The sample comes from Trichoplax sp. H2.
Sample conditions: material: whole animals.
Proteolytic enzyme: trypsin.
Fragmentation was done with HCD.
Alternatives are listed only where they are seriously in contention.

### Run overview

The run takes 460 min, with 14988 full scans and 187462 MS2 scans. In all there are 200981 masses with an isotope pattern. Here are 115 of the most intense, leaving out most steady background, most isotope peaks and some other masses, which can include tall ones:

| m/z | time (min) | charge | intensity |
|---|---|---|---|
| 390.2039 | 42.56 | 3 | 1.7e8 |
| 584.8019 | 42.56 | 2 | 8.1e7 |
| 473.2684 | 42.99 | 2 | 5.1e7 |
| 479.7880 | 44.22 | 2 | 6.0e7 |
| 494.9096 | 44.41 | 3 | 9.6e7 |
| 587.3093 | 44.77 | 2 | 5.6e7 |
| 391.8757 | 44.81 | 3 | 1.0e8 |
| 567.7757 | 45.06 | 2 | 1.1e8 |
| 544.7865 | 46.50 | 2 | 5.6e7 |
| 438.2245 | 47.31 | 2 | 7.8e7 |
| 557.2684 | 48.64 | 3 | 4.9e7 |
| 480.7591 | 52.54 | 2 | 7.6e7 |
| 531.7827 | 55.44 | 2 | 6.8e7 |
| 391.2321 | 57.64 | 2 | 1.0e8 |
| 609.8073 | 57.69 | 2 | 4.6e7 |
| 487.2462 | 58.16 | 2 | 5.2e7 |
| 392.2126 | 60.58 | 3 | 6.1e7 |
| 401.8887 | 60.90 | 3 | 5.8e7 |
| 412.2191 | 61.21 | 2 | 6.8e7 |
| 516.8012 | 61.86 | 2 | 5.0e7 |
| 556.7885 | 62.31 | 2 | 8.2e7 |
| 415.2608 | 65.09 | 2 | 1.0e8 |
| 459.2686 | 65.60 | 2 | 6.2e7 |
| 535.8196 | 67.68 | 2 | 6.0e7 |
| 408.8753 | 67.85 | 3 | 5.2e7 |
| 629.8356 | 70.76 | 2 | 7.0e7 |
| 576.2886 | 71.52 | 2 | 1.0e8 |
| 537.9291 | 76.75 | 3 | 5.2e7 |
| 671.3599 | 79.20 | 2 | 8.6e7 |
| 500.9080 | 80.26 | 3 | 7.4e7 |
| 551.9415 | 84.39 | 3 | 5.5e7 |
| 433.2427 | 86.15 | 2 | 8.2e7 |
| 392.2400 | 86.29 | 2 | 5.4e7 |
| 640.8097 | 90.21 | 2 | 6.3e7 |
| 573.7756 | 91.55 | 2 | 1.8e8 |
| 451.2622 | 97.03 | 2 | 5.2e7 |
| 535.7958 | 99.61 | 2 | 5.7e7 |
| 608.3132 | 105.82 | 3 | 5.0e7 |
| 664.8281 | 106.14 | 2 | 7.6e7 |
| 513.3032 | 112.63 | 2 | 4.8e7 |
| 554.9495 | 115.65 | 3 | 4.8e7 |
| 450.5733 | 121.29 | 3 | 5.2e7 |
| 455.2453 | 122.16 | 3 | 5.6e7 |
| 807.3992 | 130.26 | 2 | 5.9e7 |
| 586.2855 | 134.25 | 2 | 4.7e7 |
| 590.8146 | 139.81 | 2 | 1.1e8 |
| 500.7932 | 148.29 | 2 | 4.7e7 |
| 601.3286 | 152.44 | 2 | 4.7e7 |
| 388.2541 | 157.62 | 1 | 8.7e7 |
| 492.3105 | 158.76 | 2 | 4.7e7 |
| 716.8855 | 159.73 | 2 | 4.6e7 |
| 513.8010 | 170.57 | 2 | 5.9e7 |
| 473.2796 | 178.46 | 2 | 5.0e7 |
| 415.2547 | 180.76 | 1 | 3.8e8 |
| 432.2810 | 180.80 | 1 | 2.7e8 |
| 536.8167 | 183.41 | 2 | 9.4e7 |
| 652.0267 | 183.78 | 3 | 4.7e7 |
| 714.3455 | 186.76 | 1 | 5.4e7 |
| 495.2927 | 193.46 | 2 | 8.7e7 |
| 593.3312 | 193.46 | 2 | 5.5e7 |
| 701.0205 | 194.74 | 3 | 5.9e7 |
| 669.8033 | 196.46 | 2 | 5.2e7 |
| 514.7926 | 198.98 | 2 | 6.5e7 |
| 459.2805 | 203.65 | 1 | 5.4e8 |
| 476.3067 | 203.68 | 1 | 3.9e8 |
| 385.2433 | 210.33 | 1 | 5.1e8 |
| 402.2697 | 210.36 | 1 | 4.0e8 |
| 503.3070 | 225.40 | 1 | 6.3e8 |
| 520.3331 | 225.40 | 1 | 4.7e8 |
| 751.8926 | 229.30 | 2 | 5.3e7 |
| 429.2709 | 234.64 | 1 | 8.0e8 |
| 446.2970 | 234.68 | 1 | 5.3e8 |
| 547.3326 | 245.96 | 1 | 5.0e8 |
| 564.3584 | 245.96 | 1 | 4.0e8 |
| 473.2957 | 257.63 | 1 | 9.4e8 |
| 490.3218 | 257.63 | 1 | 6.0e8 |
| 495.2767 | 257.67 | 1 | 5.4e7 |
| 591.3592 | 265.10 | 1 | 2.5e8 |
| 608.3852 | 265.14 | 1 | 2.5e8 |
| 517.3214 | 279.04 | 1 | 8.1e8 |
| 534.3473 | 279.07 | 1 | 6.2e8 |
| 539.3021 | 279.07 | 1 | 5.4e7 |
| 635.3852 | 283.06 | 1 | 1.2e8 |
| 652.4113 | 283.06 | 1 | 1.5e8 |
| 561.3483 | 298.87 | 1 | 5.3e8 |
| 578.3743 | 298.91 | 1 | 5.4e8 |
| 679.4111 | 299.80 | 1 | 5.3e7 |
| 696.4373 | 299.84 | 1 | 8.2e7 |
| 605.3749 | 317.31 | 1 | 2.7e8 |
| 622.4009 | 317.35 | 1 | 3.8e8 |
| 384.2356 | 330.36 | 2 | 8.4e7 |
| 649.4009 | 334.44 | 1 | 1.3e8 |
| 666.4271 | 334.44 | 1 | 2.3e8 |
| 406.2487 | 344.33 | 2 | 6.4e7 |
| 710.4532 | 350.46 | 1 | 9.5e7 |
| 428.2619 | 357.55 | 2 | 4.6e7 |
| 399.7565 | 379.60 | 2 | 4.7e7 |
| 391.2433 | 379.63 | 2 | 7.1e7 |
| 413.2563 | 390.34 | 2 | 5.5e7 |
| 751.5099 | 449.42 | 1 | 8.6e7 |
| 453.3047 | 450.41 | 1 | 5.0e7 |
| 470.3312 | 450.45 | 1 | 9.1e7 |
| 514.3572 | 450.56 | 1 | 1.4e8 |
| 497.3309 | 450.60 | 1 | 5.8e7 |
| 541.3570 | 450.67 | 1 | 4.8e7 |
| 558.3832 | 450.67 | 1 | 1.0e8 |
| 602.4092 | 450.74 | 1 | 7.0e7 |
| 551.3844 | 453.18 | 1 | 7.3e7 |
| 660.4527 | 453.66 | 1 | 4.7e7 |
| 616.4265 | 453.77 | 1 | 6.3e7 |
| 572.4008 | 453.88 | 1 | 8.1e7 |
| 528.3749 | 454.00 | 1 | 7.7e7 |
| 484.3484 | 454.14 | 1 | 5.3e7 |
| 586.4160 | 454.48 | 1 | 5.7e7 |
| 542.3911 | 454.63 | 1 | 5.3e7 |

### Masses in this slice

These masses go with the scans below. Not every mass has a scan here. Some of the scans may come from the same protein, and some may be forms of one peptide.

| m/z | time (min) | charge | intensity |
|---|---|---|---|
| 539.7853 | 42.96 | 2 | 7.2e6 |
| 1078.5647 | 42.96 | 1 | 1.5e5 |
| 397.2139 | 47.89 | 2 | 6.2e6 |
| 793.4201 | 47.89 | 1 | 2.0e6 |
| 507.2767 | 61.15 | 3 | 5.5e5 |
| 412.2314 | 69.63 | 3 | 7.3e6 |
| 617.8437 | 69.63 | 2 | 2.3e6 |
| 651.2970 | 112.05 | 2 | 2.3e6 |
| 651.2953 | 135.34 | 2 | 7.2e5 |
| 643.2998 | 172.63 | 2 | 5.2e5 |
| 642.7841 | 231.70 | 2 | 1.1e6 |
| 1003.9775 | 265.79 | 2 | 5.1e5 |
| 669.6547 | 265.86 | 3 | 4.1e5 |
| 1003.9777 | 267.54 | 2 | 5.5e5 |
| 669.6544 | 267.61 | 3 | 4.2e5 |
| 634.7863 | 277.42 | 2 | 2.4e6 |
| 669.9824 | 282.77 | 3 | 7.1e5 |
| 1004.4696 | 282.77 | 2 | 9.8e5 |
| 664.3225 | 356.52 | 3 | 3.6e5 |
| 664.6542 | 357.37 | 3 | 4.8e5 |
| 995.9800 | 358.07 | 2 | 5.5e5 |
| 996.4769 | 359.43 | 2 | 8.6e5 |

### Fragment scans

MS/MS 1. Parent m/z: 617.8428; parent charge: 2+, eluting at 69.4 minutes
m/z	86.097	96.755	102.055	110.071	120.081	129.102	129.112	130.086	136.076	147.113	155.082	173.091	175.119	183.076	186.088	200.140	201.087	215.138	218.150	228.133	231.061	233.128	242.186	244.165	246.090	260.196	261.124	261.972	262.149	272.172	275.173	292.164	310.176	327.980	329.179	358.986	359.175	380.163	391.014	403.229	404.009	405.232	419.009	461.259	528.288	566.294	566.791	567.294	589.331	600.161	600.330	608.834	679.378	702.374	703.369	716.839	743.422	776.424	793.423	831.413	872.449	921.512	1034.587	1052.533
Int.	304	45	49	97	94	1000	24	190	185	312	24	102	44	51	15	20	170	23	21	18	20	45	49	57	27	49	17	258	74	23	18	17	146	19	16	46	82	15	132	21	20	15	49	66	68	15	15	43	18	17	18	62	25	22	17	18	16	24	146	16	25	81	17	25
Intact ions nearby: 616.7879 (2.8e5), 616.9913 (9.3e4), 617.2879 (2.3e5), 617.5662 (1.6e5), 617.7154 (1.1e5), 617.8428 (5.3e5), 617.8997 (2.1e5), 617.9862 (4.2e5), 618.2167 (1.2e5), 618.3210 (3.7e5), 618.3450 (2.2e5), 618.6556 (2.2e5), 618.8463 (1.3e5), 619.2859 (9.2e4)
Potential peptides:
1. EALKNLNAAYK | 99%
Annotation: 129.102 is y1-H2O, 147.113 is y1, 86.097 is immonium L/I, 130.086 is y1-NH3, 136.076 is immonium Y, 201.087 is b2, 793.423 is y7, 310.176 is y2, 173.091 is a2, 921.512 is y8, 461.259 is y8(2+), 608.834 is precursor-H2O(2+), 183.076 is b2-H2O, 242.186 is int. LK, 102.055 is a1, 679.378 is y6, 200.140 is int. NL-CO, 228.133 is int. NL, 292.164 is y2-H2O, 1034.587 is y9, 186.088 is int. NA, 566.294 is y5

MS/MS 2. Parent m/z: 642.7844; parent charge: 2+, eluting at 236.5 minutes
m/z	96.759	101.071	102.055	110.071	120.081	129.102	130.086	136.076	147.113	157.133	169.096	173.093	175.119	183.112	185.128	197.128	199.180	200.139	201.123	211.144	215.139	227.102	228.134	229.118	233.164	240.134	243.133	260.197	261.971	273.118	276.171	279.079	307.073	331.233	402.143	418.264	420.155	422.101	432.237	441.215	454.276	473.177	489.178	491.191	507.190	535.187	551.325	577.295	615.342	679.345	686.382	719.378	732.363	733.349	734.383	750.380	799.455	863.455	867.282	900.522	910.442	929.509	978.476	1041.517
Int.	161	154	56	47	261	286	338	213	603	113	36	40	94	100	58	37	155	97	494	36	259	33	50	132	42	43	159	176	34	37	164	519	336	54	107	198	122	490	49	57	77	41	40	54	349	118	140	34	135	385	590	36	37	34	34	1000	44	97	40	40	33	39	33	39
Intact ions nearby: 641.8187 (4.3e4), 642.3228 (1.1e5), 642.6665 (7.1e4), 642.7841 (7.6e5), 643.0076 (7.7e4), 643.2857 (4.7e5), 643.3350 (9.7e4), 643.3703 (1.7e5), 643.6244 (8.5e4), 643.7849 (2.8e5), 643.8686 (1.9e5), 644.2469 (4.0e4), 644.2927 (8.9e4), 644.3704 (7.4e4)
Potential peptides:
1. C(pyrocam)YDIANM(ox)SAIK | 75%
2. something else | 25%
Annotation: 750.380 is y7, 147.113 is y1, 686.382 is y7-CH4SO, 279.079 is a2, 201.123 is int. DI-CO, 422.101 is b3, 679.345 is y6, 507.190 is a4, 130.086 is y1-NH3, 307.073 is b2, 129.102 is y1-H2O, 136.076 is immonium Y, 418.264 is y4, 260.197 is y2, 615.342 is y6-CH4SO, 229.118 is int. DI, 420.155 is int. ANM(ox)S, 535.187 is b4, 157.133 is int. IA-CO, 863.455 is y8, 185.128 is int. IA, 331.233 is y3, 432.237 is y8(2+), 732.363 is y7-H2O, 733.349 is y7-NH3

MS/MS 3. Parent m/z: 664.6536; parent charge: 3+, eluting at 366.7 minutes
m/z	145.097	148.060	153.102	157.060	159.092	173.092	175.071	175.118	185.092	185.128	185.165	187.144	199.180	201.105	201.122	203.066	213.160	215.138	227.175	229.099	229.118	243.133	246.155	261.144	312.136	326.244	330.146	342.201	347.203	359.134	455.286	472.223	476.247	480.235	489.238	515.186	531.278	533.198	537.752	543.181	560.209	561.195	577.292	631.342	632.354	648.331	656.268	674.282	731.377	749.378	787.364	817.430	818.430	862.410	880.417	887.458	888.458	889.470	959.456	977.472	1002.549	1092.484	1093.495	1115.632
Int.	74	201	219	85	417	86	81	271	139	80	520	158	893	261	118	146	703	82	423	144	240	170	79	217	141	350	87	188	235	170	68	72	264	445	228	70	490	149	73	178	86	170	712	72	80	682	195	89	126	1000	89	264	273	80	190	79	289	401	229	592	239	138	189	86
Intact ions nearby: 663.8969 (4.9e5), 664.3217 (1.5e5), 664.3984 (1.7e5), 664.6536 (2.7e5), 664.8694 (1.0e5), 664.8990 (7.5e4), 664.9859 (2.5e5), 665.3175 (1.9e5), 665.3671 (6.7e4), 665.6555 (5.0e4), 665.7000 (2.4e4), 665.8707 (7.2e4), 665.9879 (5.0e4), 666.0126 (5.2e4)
Potential peptides:
1. SDN(deam)GWIIIDPMTATETAR | 95%
Annotation: 749.378 is y7, 199.180 is int. II-CO, 577.292 is y5, 648.331 is y6, 977.472 is y9, 480.235 is y9-H2O(2+), 227.175 is int. II, 159.092 is immonium W, 175.118 is y1, 476.247 is y4, 201.105 is int. PM-CO, 229.118 is int. ID, 347.203 is y3, 959.456 is y9-H2O, 489.238 is y9(2+), 656.268 is b6-H2O, 880.417 is y8, 342.201 is int. IID, 543.181 is b5-H2O, 561.195 is b5, 359.134 is int. N(deam)GW, 533.198 is a5, 203.066 is b2, 229.099 is int. PM, 312.136 is int. PMT-H2O, 731.377 is y7-H2O, 201.122 is int. ID-CO, 787.364 is b7, 674.282 is b6, 330.146 is int. PMT, 173.092 is int. TA, 175.071 is a2, 862.410 is y8-H2O, 246.155 is y2, 145.097 is int. TA-CO, 537.752 is y10-H2O(2+), 455.286 is int. IIID

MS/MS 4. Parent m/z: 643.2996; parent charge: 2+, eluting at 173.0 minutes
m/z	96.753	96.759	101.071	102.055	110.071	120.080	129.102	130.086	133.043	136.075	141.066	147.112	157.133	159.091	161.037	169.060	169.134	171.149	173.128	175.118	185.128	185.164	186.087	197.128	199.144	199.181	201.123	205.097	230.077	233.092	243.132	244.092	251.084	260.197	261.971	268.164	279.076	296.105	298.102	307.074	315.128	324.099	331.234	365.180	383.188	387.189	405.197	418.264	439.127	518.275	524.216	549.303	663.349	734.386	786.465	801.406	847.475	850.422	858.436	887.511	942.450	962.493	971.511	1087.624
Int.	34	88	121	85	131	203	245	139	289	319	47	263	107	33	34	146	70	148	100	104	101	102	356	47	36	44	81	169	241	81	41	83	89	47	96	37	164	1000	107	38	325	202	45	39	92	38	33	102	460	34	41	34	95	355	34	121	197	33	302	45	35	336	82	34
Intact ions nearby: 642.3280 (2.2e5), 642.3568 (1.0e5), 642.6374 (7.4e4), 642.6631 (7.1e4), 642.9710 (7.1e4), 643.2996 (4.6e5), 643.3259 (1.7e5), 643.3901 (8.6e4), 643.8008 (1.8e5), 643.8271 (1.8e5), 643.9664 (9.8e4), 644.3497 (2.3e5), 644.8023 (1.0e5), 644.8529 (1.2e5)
Potential peptides:
1. C(cam)YDIANMSAIK | 99%
Annotation: 296.105 is a2, 439.127 is b3, 186.087 is int. AN, 734.386 is y7, 962.493 is y9, 136.075 is immonium Y, 133.043 is a1, 147.112 is y1, 129.102 is y1-H2O, 324.099 is b2, 847.475 is y8, 130.086 is y1-NH3, 157.133 is int. IA-CO, 418.264 is y4, 185.128 is int. IA, 663.349 is y6, 260.197 is y2, 331.234 is y3, 549.303 is y5

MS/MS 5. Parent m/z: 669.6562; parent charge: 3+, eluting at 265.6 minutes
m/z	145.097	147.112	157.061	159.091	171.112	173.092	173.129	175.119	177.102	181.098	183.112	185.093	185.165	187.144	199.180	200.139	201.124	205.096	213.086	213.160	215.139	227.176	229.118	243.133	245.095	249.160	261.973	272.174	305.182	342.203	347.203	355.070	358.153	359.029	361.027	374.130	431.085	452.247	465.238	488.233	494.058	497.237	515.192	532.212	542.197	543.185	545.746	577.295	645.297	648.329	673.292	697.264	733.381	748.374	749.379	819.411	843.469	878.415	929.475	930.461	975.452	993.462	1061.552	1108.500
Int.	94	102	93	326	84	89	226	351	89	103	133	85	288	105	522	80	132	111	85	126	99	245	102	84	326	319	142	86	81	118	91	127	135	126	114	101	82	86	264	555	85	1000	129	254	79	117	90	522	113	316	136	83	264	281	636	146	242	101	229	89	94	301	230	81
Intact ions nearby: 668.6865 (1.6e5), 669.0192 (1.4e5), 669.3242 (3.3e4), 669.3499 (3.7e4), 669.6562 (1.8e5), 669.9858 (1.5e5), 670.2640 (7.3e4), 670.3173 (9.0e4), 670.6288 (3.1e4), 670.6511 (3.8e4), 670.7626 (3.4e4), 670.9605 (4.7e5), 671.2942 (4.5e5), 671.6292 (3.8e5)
Relative to scan 3, the neutral mass is about 15.01 Da heavier. Shared peaks include that scan's y1, y3, y5, y6 and y7.
Potential peptides:
1. SDNGWIIIDPM(ox)TATETAR | 99%
Annotation: 497.237 is y9(2+), 749.379 is y7, 488.233 is y9-H2O(2+), 199.180 is int. II-CO, 577.295 is y5, 175.119 is y1, 245.095 is int. PM(ox), 159.091 is immonium W, 648.329 is y6, 993.462 is y9, 465.238 is y9-CH4SO(2+), 227.176 is int. II, 673.292 is b6, 358.153 is int. NGW, 201.124 is int. ID-CO, 342.203 is int. IID, 543.185 is b5-NH3, 645.297 is a6, 229.118 is int. ID, 878.415 is y8-H2O, 374.130 is b4, 975.452 is y9-H2O, 145.097 is int. TA-CO, 347.203 is y3, 545.746 is y10-H2O(2+), 173.092 is int. TA, 213.086 is int. DP, 185.093 is int. DP-CO, 1108.500 is y10, 542.197 is b5-H2O

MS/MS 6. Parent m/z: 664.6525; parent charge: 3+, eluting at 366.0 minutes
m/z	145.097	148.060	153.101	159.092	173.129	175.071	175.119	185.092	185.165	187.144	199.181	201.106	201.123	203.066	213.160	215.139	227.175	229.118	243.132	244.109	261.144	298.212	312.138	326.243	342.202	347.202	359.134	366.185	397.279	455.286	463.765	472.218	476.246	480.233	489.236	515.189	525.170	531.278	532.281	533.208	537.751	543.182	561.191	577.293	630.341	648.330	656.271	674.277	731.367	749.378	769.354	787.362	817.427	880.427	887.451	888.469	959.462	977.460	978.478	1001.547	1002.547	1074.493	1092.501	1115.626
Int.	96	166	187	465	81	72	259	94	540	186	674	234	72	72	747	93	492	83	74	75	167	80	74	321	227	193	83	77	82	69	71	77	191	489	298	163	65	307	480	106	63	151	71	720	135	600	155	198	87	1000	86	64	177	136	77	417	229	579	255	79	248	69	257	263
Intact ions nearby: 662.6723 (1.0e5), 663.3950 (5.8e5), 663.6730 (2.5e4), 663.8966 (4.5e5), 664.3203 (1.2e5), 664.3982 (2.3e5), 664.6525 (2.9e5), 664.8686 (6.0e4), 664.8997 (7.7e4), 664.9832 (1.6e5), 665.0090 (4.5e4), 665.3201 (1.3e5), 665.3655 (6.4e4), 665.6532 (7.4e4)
The same precursor as scan 3. Recurring here: that scan's y3, y4, y5, y6, y7, y8, y9 and y9(2+).
Potential peptides:
1. SDN(deam)GWIIIDPMTATETAR | 95%
Annotation: 749.378 is y7, 577.293 is y5, 199.181 is int. II-CO, 648.330 is y6, 977.460 is y9, 227.175 is int. II, 480.233 is y9-H2O(2+), 159.092 is immonium W, 489.236 is y9(2+), 175.119 is y1, 1092.501 is y10, 959.462 is y9-H2O, 342.202 is int. IID, 674.277 is b6, 347.202 is y3, 476.246 is y4, 656.271 is b6-H2O, 543.182 is b5-H2O, 880.427 is y8, 731.367 is y7-H2O, 769.354 is b7-H2O, 359.134 is int. N(deam)GW, 229.118 is int. ID, 366.185 is y7-H2O(2+), 472.218 is int. N(deam)GWI, 244.109 is int. GW, 203.066 is b2, 175.071 is a2, 201.123 is int. ID-CO, 561.191 is b5, 455.286 is int. IIID, 1074.493 is y10-H2O, 787.362 is b7, 537.751 is y10-H2O(2+)

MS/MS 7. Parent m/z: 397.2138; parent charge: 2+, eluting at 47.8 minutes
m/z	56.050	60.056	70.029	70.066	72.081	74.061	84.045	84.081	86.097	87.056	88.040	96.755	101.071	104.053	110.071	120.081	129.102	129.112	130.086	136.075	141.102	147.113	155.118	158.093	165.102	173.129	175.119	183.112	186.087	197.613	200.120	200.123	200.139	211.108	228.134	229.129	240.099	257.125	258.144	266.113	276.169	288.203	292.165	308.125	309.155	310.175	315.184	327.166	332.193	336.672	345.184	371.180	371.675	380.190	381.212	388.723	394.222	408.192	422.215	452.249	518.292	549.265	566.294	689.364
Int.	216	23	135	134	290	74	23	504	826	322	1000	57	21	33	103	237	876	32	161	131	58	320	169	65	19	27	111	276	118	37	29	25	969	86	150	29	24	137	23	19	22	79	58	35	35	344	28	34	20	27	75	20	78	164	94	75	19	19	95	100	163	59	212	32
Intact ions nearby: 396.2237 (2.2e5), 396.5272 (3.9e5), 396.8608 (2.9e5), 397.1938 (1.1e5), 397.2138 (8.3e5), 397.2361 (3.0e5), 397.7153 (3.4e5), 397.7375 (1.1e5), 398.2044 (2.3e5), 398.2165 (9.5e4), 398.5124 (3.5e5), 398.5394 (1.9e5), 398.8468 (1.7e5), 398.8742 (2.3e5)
Against scan 1, this peptide measures about 441.26 Da lighter. The peaks in common include that scan's y1, y2 and y5.
Potential peptides:
1. NLNAAYK | 99%
Annotation: 200.139 is a2, 129.102 is y1-H2O, 86.097 is immonium L/I, 84.081 is immonium K-NH3, 310.175 is y2, 87.056 is a1, 147.113 is y1, 566.294 is y5, 130.086 is y1-NH3, 228.134 is b2, 257.125 is int. NAA, 136.075 is immonium Y, 452.249 is y4, 381.212 is y3, 211.108 is b2-NH3, 549.265 is y5-NH3, 292.165 is y2-H2O

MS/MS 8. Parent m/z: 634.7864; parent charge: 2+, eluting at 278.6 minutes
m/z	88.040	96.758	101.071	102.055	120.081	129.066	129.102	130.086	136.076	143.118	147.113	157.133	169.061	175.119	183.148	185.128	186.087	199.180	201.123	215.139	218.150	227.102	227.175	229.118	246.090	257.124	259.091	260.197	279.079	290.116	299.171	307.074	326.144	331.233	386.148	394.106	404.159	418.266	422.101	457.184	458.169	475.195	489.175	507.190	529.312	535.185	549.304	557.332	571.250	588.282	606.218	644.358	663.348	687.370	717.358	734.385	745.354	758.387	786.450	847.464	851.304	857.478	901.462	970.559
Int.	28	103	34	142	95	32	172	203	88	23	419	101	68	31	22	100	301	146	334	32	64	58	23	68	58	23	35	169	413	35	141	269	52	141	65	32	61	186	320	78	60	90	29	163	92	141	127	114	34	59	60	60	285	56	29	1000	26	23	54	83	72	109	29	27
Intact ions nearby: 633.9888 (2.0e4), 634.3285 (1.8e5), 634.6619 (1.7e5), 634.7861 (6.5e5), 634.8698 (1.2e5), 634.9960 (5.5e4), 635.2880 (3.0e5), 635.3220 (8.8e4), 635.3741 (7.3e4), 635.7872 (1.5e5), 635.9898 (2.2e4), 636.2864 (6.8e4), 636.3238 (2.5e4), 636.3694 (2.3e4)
Relative to scan 4, the neutral mass is about 17.03 Da lighter. The peaks in common include scan 4's y1, y2, y3, y4, y5, y6, y7 and y8. Moved by the same mass: scan 4's b2 to 307.074, b3 to 422.101.
Potential peptides:
1. C(pyrocam)YDIANMSAIK | 75%
2. something else | 25%
Annotation: 734.385 is y7, 147.113 is y1, 279.079 is a2, 201.123 is int. DI-CO, 422.101 is b3, 186.087 is int. AN, 663.348 is y6, 307.074 is b2, 130.086 is y1-NH3, 418.266 is y4, 129.102 is y1-H2O, 260.197 is y2, 507.190 is a4, 299.171 is int. IAN, 535.185 is b4, 331.233 is y3, 549.304 is y5, 157.133 is int. IA-CO, 185.128 is int. IA, 136.076 is immonium Y, 847.464 is y8, 851.304 is b7, 229.118 is int. DI, 404.159 is int. ANMS, 606.218 is b5, 246.090 is int. NM, 290.116 is int. MSA, 394.106 is a3, 717.358 is y7-NH3, 88.040 is immonium D

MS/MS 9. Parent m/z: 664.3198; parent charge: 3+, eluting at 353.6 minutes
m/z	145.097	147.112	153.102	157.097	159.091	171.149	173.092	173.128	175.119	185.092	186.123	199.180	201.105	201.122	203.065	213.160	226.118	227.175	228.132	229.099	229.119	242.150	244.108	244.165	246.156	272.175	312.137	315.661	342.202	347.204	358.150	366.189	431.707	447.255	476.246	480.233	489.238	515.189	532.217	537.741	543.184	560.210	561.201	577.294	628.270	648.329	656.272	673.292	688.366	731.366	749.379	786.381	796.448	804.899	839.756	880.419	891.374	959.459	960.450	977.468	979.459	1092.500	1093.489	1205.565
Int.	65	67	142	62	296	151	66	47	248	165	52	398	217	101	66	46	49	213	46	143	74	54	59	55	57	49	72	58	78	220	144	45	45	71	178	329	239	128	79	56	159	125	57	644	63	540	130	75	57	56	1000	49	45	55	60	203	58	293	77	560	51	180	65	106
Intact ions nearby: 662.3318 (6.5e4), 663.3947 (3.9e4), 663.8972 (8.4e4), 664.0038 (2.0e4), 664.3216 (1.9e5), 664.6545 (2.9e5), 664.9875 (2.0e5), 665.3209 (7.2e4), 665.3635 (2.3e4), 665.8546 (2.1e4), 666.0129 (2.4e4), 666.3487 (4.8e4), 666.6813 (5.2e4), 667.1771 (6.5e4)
Relative to scan 6, this peptide measures about 1.00 Da lighter. Recurring here: that scan's y4, y5, y6, y7, y8, y9, y9(2+) and y10. Shifted by that mass: scan 6's b6 to 673.292, b7 to 786.381.
Potential peptides:
1. SDNGWIIIDPMTATETAR | 99%
Annotation: 749.379 is y7, 577.294 is y5, 977.468 is y9, 648.329 is y6, 199.180 is int. II-CO, 480.233 is y9-H2O(2+), 159.091 is immonium W, 959.459 is y9-H2O, 175.119 is y1, 489.238 is y9(2+), 347.204 is y3, 201.105 is int. PM-CO, 227.175 is int. II, 880.419 is y8, 1092.500 is y10, 476.246 is y4, 543.184 is b5-NH3, 358.150 is int. NGW, 229.099 is int. PM, 656.272 is b6-NH3, 560.210 is b5, 201.122 is int. ID-CO, 532.217 is a5, 342.202 is int. IID, 960.450 is y9-NH3, 673.292 is b6, 229.119 is int. ID, 203.065 is b2, 173.092 is int. TA, 145.097 is int. TA-CO, 244.108 is int. GW, 315.661 is y6-H2O(2+), 246.156 is y2, 731.366 is y7-H2O, 786.381 is b7, 431.707 is y8-H2O(2+), 366.189 is y7-H2O(2+)

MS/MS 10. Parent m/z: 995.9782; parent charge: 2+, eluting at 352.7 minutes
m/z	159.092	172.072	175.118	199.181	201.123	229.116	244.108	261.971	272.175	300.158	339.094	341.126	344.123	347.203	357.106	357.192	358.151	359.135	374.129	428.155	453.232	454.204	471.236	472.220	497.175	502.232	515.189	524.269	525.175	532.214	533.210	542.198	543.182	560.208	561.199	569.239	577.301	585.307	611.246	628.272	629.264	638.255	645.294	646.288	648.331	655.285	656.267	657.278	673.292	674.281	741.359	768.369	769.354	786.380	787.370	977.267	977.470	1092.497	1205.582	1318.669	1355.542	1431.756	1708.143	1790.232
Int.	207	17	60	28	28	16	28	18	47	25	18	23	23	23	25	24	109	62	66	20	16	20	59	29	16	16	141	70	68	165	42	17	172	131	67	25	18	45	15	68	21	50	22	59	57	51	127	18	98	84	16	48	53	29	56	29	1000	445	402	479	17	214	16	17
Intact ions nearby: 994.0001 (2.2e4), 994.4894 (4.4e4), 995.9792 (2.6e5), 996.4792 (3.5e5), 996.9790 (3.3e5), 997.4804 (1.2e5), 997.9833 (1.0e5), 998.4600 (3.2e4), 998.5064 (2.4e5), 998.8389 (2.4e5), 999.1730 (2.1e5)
Same neutral mass as scan 9, in a different charge state. Shared peaks include scan 9's b5, b6, b7, y1, y3, y6, y9 and y10.
Potential peptides:
1. SDNGWIIIDPMTATETAR | 99%
Annotation: 977.470 is y9, 1318.669 is y12, 1092.497 is y10, 1205.582 is y11, 1431.756 is y13, 159.092 is immonium W, 543.182 is b5-NH3, 532.214 is a5, 560.208 is b5, 656.267 is b6-NH3, 358.151 is int. NGW, 673.292 is b6, 374.129 is b4, 175.118 is y1, 471.236 is int. NGWI, 648.331 is y6, 769.354 is b7-NH3, 655.285 is b6-H2O, 768.369 is b7-H2O, 786.380 is b7, 201.123 is int. ID-CO, 244.108 is int. GW, 357.106 is b4-NH3, 357.192 is int. GWI, 347.203 is y3, 645.294 is a6, 542.198 is b5-H2O, 172.072 is int. NG, 229.116 is int. ID, 502.232 is int. PMTAT

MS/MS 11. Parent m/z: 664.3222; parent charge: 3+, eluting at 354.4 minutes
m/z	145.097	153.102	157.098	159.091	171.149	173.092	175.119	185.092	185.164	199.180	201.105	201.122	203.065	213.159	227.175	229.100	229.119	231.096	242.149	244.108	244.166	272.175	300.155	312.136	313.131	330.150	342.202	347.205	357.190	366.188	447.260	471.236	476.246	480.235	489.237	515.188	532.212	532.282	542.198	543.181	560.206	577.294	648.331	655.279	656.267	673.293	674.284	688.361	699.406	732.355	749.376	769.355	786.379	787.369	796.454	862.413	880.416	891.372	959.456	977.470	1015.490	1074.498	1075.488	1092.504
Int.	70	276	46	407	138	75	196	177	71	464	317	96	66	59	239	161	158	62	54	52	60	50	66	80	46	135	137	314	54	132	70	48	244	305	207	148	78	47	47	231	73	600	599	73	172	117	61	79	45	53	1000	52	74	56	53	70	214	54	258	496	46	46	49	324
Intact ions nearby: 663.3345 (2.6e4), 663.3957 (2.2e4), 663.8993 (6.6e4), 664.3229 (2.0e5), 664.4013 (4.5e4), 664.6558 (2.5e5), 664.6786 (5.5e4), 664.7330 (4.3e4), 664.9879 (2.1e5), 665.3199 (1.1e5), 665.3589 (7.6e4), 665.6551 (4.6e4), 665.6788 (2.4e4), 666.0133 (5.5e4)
Same neutral mass as scan 10, in a different charge state, but 2 min later. The peaks in common include that scan's b5, b6, b7, y1, y3, y6, y9 and y10.
Potential peptides:
1. SDNGWIIIDPMTATETAR | 99%
Annotation: 749.376 is y7, 577.294 is y5, 648.331 is y6, 977.470 is y9, 199.180 is int. II-CO, 159.091 is immonium W, 1092.504 is y10, 201.105 is int. PM-CO, 347.205 is y3, 480.235 is y9-H2O(2+), 959.456 is y9-H2O, 476.246 is y4, 227.175 is int. II, 543.181 is b5-NH3, 880.416 is y8, 489.237 is y9(2+), 175.119 is y1, 656.267 is b6-NH3, 229.100 is int. PM, 229.119 is int. ID, 342.202 is int. IID, 330.150 is int. PMT, 366.188 is y7-H2O(2+), 673.293 is b6, 201.122 is int. ID-CO, 312.136 is int. PMT-H2O, 532.212 is a5, 173.092 is int. TA, 786.379 is b7, 655.279 is b6-H2O, 560.206 is b5, 145.097 is int. TA-CO, 862.413 is y8-H2O, 203.065 is b2, 231.096 is int. TE, 357.190 is int. GWI, 732.355 is y7-NH3, 769.355 is b7-NH3, 244.108 is int. GW, 471.236 is int. NGWI, 542.198 is b5-H2O, 1074.498 is y10-H2O

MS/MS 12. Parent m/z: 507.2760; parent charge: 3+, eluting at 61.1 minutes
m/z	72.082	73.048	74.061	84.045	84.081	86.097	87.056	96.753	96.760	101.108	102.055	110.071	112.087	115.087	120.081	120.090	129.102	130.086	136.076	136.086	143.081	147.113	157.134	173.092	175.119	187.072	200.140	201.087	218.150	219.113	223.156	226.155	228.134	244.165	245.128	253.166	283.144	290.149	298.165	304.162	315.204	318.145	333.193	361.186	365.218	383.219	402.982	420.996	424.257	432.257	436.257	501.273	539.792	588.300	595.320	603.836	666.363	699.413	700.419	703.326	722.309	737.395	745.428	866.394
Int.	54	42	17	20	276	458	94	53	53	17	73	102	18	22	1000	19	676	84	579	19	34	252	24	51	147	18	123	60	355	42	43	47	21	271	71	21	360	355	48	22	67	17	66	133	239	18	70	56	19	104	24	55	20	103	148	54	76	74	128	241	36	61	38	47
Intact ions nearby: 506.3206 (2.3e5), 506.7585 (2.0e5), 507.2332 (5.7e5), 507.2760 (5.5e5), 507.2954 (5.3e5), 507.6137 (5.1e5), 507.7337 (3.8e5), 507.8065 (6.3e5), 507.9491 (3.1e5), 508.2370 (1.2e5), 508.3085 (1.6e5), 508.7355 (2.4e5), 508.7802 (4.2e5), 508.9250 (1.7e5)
Against scan 1, this peptide measures about 285.14 Da heavier. The peaks in common include scan 1's b2. Moved by the same mass, divided by the ion's charge: scan 1's y1 to 432.257 (y3 here), y2 to 595.320 (y4 here), y8(2+) to 603.836 (y10(2+) here).
Potential peptides:
1. EALKNLNAAYKER | 90%
Annotation: 136.076 is immonium Y, 86.097 is immonium L/I, 84.081 is immonium K-NH3, 595.320 is y4, 175.119 is y1, 432.257 is y3, 87.056 is immonium N, 666.363 is y5, 102.055 is a1, 737.395 is y6, 201.087 is b2, 501.273 is precursor-H2O(3+), 603.836 is y10(2+), 173.092 is a2, 298.165 is y4(2+), 304.162 is y2, 539.792 is y9(2+), 84.045 is immonium E-H2O, 424.257 is b4-H2O, 112.087 is immonium R-NH3, 383.219 is b7-H2O(2+), 101.108 is immonium K
Probable second peptide in the scan: FYDSGEAPK, charge 2, m/z 507.23; its peaks: 147.113 is y1, 244.165 is y2, 315.204 is y3, 588.300 is y6, 703.326 is y7, 866.394 is y8

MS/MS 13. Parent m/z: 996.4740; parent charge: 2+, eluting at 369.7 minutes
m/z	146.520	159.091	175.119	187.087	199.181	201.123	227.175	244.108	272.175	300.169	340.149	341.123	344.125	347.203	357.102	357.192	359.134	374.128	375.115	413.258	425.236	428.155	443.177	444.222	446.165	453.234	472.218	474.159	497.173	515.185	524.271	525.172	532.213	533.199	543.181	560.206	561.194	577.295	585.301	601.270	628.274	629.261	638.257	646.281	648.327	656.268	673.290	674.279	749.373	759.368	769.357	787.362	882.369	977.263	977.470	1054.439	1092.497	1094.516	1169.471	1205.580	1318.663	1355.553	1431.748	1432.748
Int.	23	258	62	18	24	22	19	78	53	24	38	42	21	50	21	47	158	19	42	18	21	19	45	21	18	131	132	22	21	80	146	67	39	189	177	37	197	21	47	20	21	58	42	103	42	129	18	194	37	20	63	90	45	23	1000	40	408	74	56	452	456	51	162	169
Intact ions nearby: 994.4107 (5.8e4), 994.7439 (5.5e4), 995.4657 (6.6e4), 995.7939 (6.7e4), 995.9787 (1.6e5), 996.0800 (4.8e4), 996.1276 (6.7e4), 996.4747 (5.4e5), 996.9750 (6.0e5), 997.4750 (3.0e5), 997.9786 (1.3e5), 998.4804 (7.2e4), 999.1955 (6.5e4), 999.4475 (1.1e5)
Same neutral mass as scan 6, in a different charge state, but 4 min later. Shared peaks include that scan's b7, y1, y3, y5, y6, y7, y9 and y10.
Potential peptides:
1. SDN(deam)GWIIIDPMTATETAR | 95%
Annotation: 977.470 is y9, 1318.663 is y12, 1205.580 is y11, 1092.497 is y10, 159.091 is immonium W, 561.194 is b5, 674.279 is b6, 533.199 is a5, 543.181 is b5-H2O, 1432.748 is y13 isotope, 1431.748 is y13, 359.134 is int. N(deam)GW, 472.218 is int. N(deam)GWI, 656.268 is b6-H2O, 646.281 is a6, 787.362 is b7, 244.108 is int. GW, 1094.516 is b10-H2O, 769.357 is b7-H2O, 175.119 is y1, 272.175 is int. WI-CO, 347.203 is y3, 357.192 is int. GWI, 375.115 is b4, 648.327 is y6, 749.373 is y7, 300.169 is int. WI, 199.181 is int. II-CO, 474.159 is int. DN(deam)GW, 344.125 is int. DPM, 357.102 is b4-H2O, 577.295 is y5, 759.368 is a7, 227.175 is int. II

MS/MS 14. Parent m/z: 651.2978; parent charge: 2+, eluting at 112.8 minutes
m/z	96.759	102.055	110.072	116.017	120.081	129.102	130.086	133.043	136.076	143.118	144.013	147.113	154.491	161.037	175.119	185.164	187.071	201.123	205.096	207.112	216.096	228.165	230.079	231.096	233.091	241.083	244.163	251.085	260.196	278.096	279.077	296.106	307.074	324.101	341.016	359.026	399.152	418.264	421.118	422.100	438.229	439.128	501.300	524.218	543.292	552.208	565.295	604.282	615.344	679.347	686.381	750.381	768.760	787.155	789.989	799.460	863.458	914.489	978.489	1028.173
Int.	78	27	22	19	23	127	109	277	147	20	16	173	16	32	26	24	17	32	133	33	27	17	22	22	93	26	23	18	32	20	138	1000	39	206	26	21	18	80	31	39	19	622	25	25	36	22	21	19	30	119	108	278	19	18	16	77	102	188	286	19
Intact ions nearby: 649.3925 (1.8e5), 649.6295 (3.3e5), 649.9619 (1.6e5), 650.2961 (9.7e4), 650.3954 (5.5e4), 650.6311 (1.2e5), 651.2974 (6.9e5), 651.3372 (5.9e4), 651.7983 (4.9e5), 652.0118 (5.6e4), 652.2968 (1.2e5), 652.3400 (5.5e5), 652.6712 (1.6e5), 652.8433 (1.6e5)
Against scan 4, this peptide measures about 16.00 Da heavier. Shared peaks include scan 4's b2, b3, y1, y2 and y4. Moved by the same mass: that scan's y5 to 565.295, y6 to 679.347, y7 to 750.381, y8 to 863.458, y9 to 978.489.
Potential peptides:
1. C(cam)YDIANM(ox)SAIK | 99%
Annotation: 296.106 is a2, 439.128 is b3, 978.489 is y9, 750.381 is y7, 133.043 is a1, 324.101 is b2, 914.489 is y9-CH4SO, 147.113 is y1, 136.076 is immonium Y, 129.102 is y1-H2O, 679.347 is y6, 130.086 is y1-NH3, 686.381 is y7-CH4SO, 863.458 is y8, 418.264 is y4, 799.460 is y8-CH4SO, 260.196 is y2, 421.118 is b3-H2O, 615.344 is y6-CH4SO, 524.218 is a4, 501.300 is y5-CH4SO, 552.208 is b4, 565.295 is y5

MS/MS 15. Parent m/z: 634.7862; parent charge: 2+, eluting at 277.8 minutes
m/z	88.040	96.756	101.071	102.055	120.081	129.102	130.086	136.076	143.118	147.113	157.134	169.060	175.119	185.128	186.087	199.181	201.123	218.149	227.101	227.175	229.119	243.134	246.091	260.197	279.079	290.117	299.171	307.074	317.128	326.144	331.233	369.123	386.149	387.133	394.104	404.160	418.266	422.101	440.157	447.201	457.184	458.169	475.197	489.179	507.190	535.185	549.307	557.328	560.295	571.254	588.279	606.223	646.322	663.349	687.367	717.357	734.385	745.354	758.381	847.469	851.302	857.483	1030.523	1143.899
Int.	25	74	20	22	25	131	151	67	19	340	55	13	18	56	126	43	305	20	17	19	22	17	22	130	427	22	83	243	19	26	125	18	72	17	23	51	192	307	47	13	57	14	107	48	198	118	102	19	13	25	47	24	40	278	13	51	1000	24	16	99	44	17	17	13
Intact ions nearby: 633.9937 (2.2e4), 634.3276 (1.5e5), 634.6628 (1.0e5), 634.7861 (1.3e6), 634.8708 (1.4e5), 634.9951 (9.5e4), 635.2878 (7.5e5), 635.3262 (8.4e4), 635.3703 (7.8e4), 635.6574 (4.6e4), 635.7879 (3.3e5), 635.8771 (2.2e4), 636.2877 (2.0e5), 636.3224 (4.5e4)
Against scan 4, this peptide measures about 17.03 Da lighter. The peaks in common include that scan's y1, y2, y3, y4, y5, y6, y7 and y8. Moved by the same mass: scan 4's b2 to 307.074, b3 to 422.101.
Potential peptides:
1. C(pyrocam)YDIANMSAIK | 75%
2. something else | 25%
Annotation: 734.385 is y7, 279.079 is a2, 147.113 is y1, 422.101 is b3, 201.123 is int. DI-CO, 663.349 is y6, 307.074 is b2, 507.190 is a4, 418.266 is y4, 130.086 is y1-NH3, 129.102 is y1-H2O, 260.197 is y2, 186.087 is int. AN, 331.233 is y3, 535.185 is b4, 549.307 is y5, 847.469 is y8, 299.171 is int. IAN, 136.076 is immonium Y, 185.128 is int. IA, 157.134 is int. IA-CO, 717.357 is y7-NH3, 404.160 is int. ANMS, 851.302 is b7, 646.322 is y6-NH3, 88.040 is immonium D, 606.223 is b5, 394.104 is a3, 246.091 is int. NM, 229.119 is int. DI, 290.117 is int. MSA, 317.128 is int. ANM

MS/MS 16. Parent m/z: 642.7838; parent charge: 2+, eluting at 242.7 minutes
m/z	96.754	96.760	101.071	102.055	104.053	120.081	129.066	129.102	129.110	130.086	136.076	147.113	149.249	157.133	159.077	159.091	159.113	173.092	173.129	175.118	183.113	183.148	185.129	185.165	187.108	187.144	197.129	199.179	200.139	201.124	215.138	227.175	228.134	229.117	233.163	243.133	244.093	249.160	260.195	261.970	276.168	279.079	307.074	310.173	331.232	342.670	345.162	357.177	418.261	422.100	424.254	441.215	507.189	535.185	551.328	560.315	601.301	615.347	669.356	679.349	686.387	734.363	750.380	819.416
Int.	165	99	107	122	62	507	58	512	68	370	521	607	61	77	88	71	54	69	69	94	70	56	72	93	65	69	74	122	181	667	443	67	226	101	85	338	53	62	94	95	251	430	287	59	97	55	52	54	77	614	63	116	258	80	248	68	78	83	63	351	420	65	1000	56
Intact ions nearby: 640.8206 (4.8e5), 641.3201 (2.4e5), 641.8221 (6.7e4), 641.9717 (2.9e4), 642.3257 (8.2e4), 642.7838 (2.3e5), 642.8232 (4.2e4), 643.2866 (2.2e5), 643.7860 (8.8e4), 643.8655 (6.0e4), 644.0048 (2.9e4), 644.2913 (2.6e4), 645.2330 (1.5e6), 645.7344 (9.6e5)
Compared with scan 14, this peptide measures about 17.03 Da lighter. The peaks in common include scan 14's y1, y2, y4, y6 and y7. Moved by the same mass: scan 14's b2 to 307.074, b3 to 422.100, b4 to 535.185.
Potential peptides:
1. C(pyrocam)YDIANM(ox)SAIK | 75%
2. something else | 25%
Annotation: 750.380 is y7, 422.100 is b3, 147.113 is y1, 136.076 is immonium Y, 129.102 is y1-H2O, 279.079 is a2, 130.086 is y1-NH3, 679.349 is y6, 307.074 is b2, 507.189 is a4, 331.232 is y3, 260.195 is y2, 615.347 is y6-CH4SO, 535.185 is b4, 418.261 is y4, 104.053 is immonium M

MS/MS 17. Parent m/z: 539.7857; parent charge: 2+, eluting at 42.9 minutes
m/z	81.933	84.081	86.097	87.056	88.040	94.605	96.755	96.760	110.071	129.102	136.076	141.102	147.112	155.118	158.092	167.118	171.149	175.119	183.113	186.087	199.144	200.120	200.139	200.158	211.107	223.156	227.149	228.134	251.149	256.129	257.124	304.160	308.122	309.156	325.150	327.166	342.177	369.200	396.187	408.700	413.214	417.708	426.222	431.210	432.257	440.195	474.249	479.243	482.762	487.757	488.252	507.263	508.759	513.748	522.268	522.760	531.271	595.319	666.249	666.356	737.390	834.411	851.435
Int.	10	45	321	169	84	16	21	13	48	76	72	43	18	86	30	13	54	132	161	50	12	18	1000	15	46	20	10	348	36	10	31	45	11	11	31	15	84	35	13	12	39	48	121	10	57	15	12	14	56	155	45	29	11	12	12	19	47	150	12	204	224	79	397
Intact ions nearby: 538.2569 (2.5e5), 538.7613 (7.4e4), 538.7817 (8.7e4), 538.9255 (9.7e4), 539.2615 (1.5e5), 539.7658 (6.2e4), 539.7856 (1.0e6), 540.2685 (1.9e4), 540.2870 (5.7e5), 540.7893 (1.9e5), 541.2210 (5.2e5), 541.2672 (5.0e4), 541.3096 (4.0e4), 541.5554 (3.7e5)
Compared with scan 7, the neutral mass is about 285.14 Da heavier. The peaks in common include that scan's b2. Moved by the same mass: scan 7's y1 to 432.257 (y3 here), y2 to 595.319 (y4 here), y3 to 666.356 (y5 here), y4 to 737.390 (y6 here), y5 to 851.435 (y7 here).
Potential peptides:
1. NLNAAYKER | 99%
Annotation: 200.139 is a2, 851.435 is y7, 228.134 is b2, 86.097 is immonium L/I, 737.390 is y6, 666.356 is y5, 87.056 is a1, 595.319 is y4, 175.119 is y1, 426.222 is y7(2+), 342.177 is b3, 834.411 is y7-NH3, 136.076 is immonium Y, 432.257 is y3, 482.762 is y8(2+), 186.087 is int. NA, 417.708 is y7-NH3(2+), 531.271 is precursor-NH3(2+), 211.107 is b2-NH3, 304.160 is y2, 84.081 is immonium K-NH3, 413.214 is b4, 369.200 is y6(2+), 257.124 is int. NAA, 325.150 is b3-NH3, 158.092 is y1-NH3, 396.187 is b4-NH3, 474.249 is y8-NH3(2+)

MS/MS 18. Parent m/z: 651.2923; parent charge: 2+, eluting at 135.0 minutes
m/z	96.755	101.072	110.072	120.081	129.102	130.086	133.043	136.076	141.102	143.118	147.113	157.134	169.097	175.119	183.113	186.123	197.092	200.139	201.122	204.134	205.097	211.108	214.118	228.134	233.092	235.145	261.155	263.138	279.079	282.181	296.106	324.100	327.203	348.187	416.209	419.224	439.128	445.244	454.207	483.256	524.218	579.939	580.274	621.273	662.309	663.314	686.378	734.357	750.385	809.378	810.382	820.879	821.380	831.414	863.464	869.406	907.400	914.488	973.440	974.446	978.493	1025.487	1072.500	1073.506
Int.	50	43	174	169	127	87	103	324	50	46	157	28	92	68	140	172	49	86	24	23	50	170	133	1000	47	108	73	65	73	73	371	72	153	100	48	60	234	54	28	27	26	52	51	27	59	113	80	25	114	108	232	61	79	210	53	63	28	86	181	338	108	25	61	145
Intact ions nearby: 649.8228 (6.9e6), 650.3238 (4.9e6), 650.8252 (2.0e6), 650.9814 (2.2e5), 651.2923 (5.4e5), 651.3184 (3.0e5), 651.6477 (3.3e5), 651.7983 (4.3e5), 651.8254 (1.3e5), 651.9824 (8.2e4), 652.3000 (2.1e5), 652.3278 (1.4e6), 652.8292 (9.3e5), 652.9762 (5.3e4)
The same precursor as scan 14, but 22 min later. The peaks in common include that scan's b2, b3, y1, y7, y8 and y9.
Potential peptides:
1. C(cam)YDIANM(ox)SAIK | 90%
Annotation: 296.106 is a2, 136.076 is immonium Y, 439.128 is b3, 147.113 is y1, 129.102 is y1-H2O, 750.385 is y7, 978.493 is y9, 133.043 is a1, 130.086 is y1-NH3, 914.488 is y9-CH4SO, 686.378 is y7-CH4SO, 324.100 is b2, 863.464 is y8
Probable second peptide in the scan: INVYFNEASGGK, charge 2, m/z 649.82; its peaks: 204.134 is y2, 228.134 is b2, 261.155 is y3, 327.203 is b3, 348.187 is y4, 419.224 is y5, 662.309 is y7, 809.378 is y8

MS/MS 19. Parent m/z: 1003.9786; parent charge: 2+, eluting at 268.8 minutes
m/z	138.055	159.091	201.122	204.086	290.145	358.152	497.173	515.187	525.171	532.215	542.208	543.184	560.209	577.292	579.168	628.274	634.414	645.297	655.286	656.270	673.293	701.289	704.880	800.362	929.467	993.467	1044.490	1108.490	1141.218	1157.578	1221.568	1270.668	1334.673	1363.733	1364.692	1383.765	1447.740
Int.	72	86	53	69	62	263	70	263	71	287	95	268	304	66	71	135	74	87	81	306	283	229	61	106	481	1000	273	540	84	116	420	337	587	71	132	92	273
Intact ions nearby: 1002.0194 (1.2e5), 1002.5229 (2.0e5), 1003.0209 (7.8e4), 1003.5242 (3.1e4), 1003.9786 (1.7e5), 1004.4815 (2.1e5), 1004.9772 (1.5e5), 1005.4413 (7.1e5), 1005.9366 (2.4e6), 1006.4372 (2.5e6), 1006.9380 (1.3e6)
The same neutral mass as scan 5, in a different charge state, but 3 min later. The peaks in common include that scan's b6, y5, y9 and y10.
Potential peptides:
1. SDNGWIIIDPM(ox)TATETAR | 90%
Annotation: 993.467 is y9, 1108.490 is y10, 929.467 is y9-CH4SO, 1221.568 is y11, 1270.668 is y12-CH4SO, 656.270 is b6-NH3, 560.209 is b5, 532.215 is a5, 673.293 is b6, 1044.490 is y10-CH4SO, 1447.740 is y13, 543.184 is b5-NH3, 358.152 is int. NGW, 1157.578 is y11-CH4SO, 645.297 is a6, 159.091 is immonium W, 655.286 is b6-H2O, 577.292 is y5

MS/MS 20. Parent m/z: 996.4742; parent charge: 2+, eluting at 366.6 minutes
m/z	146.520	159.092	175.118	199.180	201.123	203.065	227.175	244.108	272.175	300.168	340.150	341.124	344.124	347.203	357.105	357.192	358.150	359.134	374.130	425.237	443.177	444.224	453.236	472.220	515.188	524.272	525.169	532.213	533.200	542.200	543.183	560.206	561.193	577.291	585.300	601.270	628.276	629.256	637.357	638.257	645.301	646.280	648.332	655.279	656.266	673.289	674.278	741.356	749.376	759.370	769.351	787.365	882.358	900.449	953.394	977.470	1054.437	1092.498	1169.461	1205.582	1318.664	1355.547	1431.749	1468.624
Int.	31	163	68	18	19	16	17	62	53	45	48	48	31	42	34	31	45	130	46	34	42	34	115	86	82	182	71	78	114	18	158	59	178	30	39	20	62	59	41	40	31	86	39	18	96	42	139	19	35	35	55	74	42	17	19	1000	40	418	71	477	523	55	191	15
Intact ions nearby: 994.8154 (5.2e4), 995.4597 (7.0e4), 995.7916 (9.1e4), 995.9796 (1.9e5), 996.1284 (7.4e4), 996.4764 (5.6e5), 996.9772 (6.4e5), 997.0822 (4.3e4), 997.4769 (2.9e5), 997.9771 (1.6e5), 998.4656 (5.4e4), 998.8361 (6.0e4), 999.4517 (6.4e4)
The same precursor as scan 13, but 3 min earlier. Shared peaks include that scan's y5, y6, y7, y9, y10, y11, y12 and y13.
Potential peptides:
1. SDN(deam)GWIIIDPMTATETAR | 80%
2. something else | 20%
Annotation: 977.470 is y9, 1318.664 is y12, 1205.582 is y11, 1092.498 is y10, 1431.749 is y13, 561.193 is b5, 159.092 is immonium W, 543.183 is b5-H2O, 674.278 is b6, 359.134 is int. N(deam)GW, 533.200 is a5, 656.266 is b6-H2O, 646.280 is a6, 472.220 is int. N(deam)GWI, 787.365 is b7, 175.118 is y1, 244.108 is int. GW, 769.351 is b7-H2O, 272.175 is int. WI-CO, 300.168 is int. WI, 347.203 is y3, 648.332 is y6, 749.376 is y7, 759.370 is a7, 357.105 is b4-H2O, 357.192 is int. GWI, 344.124 is int. DPM, 577.291 is y5, 199.180 is int. II-CO, 900.449 is b8, 227.175 is int. II, 203.065 is b2

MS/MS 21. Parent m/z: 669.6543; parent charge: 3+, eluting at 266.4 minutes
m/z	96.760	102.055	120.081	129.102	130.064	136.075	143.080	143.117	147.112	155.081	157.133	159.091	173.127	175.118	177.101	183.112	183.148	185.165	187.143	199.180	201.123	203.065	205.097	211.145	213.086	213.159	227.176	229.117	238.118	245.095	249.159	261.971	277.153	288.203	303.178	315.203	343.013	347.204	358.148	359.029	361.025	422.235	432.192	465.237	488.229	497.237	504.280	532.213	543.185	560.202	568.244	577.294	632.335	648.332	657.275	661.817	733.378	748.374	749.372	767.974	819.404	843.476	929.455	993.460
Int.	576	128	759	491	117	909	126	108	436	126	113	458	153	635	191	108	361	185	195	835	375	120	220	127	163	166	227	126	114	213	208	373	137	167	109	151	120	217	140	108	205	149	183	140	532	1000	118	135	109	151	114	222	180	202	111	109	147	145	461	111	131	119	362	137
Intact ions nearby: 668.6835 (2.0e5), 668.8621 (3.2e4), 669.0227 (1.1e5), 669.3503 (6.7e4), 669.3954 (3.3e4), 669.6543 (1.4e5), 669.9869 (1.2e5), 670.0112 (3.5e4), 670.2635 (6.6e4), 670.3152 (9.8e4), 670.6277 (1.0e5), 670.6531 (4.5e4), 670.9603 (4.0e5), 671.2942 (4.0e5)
Same neutral mass as scan 19, in a different charge state, but 2 min earlier. Recurring here: that scan's b5, y5 and y9.
Potential peptides:
1. SDNGWIIIDPM(ox)TATETAR | 90%
Annotation: 497.237 is y9(2+), 175.118 is y1, 488.229 is y9-H2O(2+), 749.372 is y7, 159.091 is immonium W, 577.294 is y5, 347.204 is y3, 648.332 is y6, 560.202 is b5, 465.237 is y9-CH4SO(2+), 358.148 is int. NGW, 993.460 is y9, 532.213 is a5, 102.055 is immonium E, 203.065 is b2, 543.185 is b5-NH3

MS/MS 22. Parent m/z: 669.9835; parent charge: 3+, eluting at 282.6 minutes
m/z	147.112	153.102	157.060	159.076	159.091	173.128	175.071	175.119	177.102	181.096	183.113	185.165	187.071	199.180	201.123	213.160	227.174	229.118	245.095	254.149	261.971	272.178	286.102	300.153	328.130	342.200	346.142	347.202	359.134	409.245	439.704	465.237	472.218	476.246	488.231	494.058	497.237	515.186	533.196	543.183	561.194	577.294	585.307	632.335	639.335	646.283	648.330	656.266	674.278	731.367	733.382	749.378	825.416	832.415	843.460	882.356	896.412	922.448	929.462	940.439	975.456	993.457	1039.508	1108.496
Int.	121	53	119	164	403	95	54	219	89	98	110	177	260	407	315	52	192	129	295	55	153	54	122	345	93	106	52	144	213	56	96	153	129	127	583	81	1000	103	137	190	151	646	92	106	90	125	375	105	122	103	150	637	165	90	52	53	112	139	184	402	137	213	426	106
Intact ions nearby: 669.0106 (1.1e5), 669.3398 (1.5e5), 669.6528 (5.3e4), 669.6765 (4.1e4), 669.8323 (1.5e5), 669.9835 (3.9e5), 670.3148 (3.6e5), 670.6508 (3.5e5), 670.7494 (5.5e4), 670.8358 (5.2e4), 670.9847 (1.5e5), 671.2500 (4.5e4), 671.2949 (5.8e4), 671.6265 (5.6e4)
Relative to scan 5, the neutral mass is about 0.98 Da heavier. Shared peaks include that scan's y1, y3, y5, y6, y7, y9, y9(2+) and y10. Moved by the same mass: that scan's b6 to 674.278.
Potential peptides:
1. SDN(deam)GWIIIDPM(ox)TATETAR | 90%
Annotation: 497.237 is y9(2+), 577.294 is y5, 749.378 is y7, 488.231 is y9-H2O(2+), 199.180 is int. II-CO, 159.091 is immonium W, 648.330 is y6, 201.123 is int. ID-CO, 245.095 is int. PM(ox), 175.119 is y1, 359.134 is int. N(deam)GW, 993.457 is y9, 227.174 is int. II, 543.183 is b5-H2O, 929.462 is y9-CH4SO, 465.237 is y9-CH4SO(2+), 561.194 is b5, 347.202 is y3, 533.196 is a5, 975.456 is y9-H2O, 472.218 is int. N(deam)GWI, 229.118 is int. ID, 476.246 is y4, 646.283 is a6, 674.278 is b6, 896.412 is y8, 1108.496 is y10, 342.200 is int. IID, 656.266 is b6-H2O, 731.367 is y7-H2O, 439.704 is y8-H2O(2+), 328.130 is int. PM(ox)T-H2O, 832.415 is y8-CH4SO, 175.071 is a2, 346.142 is int. PM(ox)T

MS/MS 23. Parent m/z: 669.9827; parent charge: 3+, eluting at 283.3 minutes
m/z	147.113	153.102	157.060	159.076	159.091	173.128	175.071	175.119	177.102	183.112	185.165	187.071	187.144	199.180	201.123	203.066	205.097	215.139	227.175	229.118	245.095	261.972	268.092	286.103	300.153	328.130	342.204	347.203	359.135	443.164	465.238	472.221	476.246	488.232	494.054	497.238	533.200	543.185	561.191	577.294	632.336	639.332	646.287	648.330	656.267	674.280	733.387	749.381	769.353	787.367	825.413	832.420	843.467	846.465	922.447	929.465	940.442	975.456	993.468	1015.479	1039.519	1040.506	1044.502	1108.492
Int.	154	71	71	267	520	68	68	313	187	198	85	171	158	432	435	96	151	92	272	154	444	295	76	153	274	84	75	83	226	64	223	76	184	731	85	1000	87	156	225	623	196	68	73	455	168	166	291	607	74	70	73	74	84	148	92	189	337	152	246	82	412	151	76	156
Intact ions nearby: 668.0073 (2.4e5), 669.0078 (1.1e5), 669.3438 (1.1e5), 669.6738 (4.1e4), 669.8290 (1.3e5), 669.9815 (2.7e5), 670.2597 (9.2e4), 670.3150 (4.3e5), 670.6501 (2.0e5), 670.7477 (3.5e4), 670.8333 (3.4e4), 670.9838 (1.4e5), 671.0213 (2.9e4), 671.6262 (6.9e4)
Same precursor as scan 22. Shared peaks include scan 22's y3, y4, y5, y6, y7, y9, y9(2+) and y10.
Potential peptides:
1. SDN(deam)GWIIIDPM(ox)TATETAR | 95%
Annotation: 497.238 is y9(2+), 488.232 is y9-H2O(2+), 577.294 is y5, 749.381 is y7, 159.091 is immonium W, 648.330 is y6, 245.095 is int. PM(ox), 201.123 is int. ID-CO, 199.180 is int. II-CO, 175.119 is y1, 227.175 is int. II, 993.468 is y9, 359.135 is int. N(deam)GW, 561.191 is b5, 465.238 is y9-CH4SO(2+), 929.465 is y9-CH4SO, 476.246 is y4, 656.267 is b6-H2O, 674.280 is b6, 543.185 is b5-H2O, 1108.492 is y10, 229.118 is int. ID, 975.456 is y9-H2O, 203.066 is b2, 533.200 is a5, 347.203 is y3, 1015.479 is b9, 472.221 is int. N(deam)GWI, 1044.502 is y10-CH4SO, 342.204 is int. IID, 832.420 is y8-CH4SO, 769.353 is b7-H2O, 646.287 is a6, 787.367 is b7, 175.071 is a2

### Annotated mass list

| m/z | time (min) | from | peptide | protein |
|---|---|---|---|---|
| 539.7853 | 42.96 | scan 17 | NLNAAYKER | Metallo-beta-lactamase domain-containing protein (B3RTI2) |
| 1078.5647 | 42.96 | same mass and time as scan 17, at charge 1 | NLNAAYKER | Metallo-beta-lactamase domain-containing protein (B3RTI2) |
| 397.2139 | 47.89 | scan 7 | NLNAAYK | Metallo-beta-lactamase domain-containing protein (B3RTI2) |
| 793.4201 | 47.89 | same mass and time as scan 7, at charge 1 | NLNAAYK | Metallo-beta-lactamase domain-containing protein (B3RTI2) |
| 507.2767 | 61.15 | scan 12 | EALKNLNAAYKER | Metallo-beta-lactamase domain-containing protein (B3RTI2) |
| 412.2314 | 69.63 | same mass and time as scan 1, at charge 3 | EALKNLNAAYK | Metallo-beta-lactamase domain-containing protein (B3RTI2) |
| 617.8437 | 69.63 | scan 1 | EALKNLNAAYK | Metallo-beta-lactamase domain-containing protein (B3RTI2) |
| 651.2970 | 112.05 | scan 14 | C(cam)YDIANM(ox)SAIK | Metallo-beta-lactamase domain-containing protein (B3RTI2) |
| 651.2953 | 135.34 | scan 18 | C(cam)YDIANM(ox)SAIK | Metallo-beta-lactamase domain-containing protein (B3RTI2) |
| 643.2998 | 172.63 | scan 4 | C(cam)YDIANMSAIK | Metallo-beta-lactamase domain-containing protein (B3RTI2) |
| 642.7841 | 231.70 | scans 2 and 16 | C(pyrocam)YDIANM(ox)SAIK (uncertain) | Metallo-beta-lactamase domain-containing protein (B3RTI2), if the peptide is right |
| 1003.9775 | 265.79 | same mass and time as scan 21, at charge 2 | SDNGWIIIDPM(ox)TATETAR | Metallo-beta-lactamase domain-containing protein (B3RTI2) |
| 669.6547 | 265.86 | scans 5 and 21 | SDNGWIIIDPM(ox)TATETAR | Metallo-beta-lactamase domain-containing protein (B3RTI2) |
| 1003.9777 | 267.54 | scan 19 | SDNGWIIIDPM(ox)TATETAR | Metallo-beta-lactamase domain-containing protein (B3RTI2) |
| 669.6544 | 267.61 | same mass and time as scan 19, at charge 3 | SDNGWIIIDPM(ox)TATETAR | Metallo-beta-lactamase domain-containing protein (B3RTI2) |
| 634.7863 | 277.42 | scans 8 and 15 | C(pyrocam)YDIANMSAIK (uncertain) | Metallo-beta-lactamase domain-containing protein (B3RTI2), if the peptide is right |
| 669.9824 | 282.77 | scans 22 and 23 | SDN(deam)GWIIIDPM(ox)TATETAR | Metallo-beta-lactamase domain-containing protein (B3RTI2) |
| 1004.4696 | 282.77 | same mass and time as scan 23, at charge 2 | SDN(deam)GWIIIDPM(ox)TATETAR | Metallo-beta-lactamase domain-containing protein (B3RTI2) |
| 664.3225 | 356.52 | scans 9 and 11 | SDNGWIIIDPMTATETAR | Metallo-beta-lactamase domain-containing protein (B3RTI2) |
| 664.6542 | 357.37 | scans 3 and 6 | SDN(deam)GWIIIDPMTATETAR | Metallo-beta-lactamase domain-containing protein (B3RTI2) |
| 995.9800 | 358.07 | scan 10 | SDNGWIIIDPMTATETAR | Metallo-beta-lactamase domain-containing protein (B3RTI2) |
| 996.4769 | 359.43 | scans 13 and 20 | SDN(deam)GWIIIDPMTATETAR | Metallo-beta-lactamase domain-containing protein (B3RTI2) |

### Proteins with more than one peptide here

- Scans 1, 3, 4, 5, 6, 7, 9, 10, 11, 12, 13, 14, 17, 18, 19, 21, 22 and 23: 6 peptides of Metallo-beta-lactamase domain-containing protein (TRIADDRAFT_37642, B3RTI2, Trichoplax adhaerens). These scans cover residues 107-148 of its 697 residues. Scans 2, 8, 15, 16 and 20 may belong here too.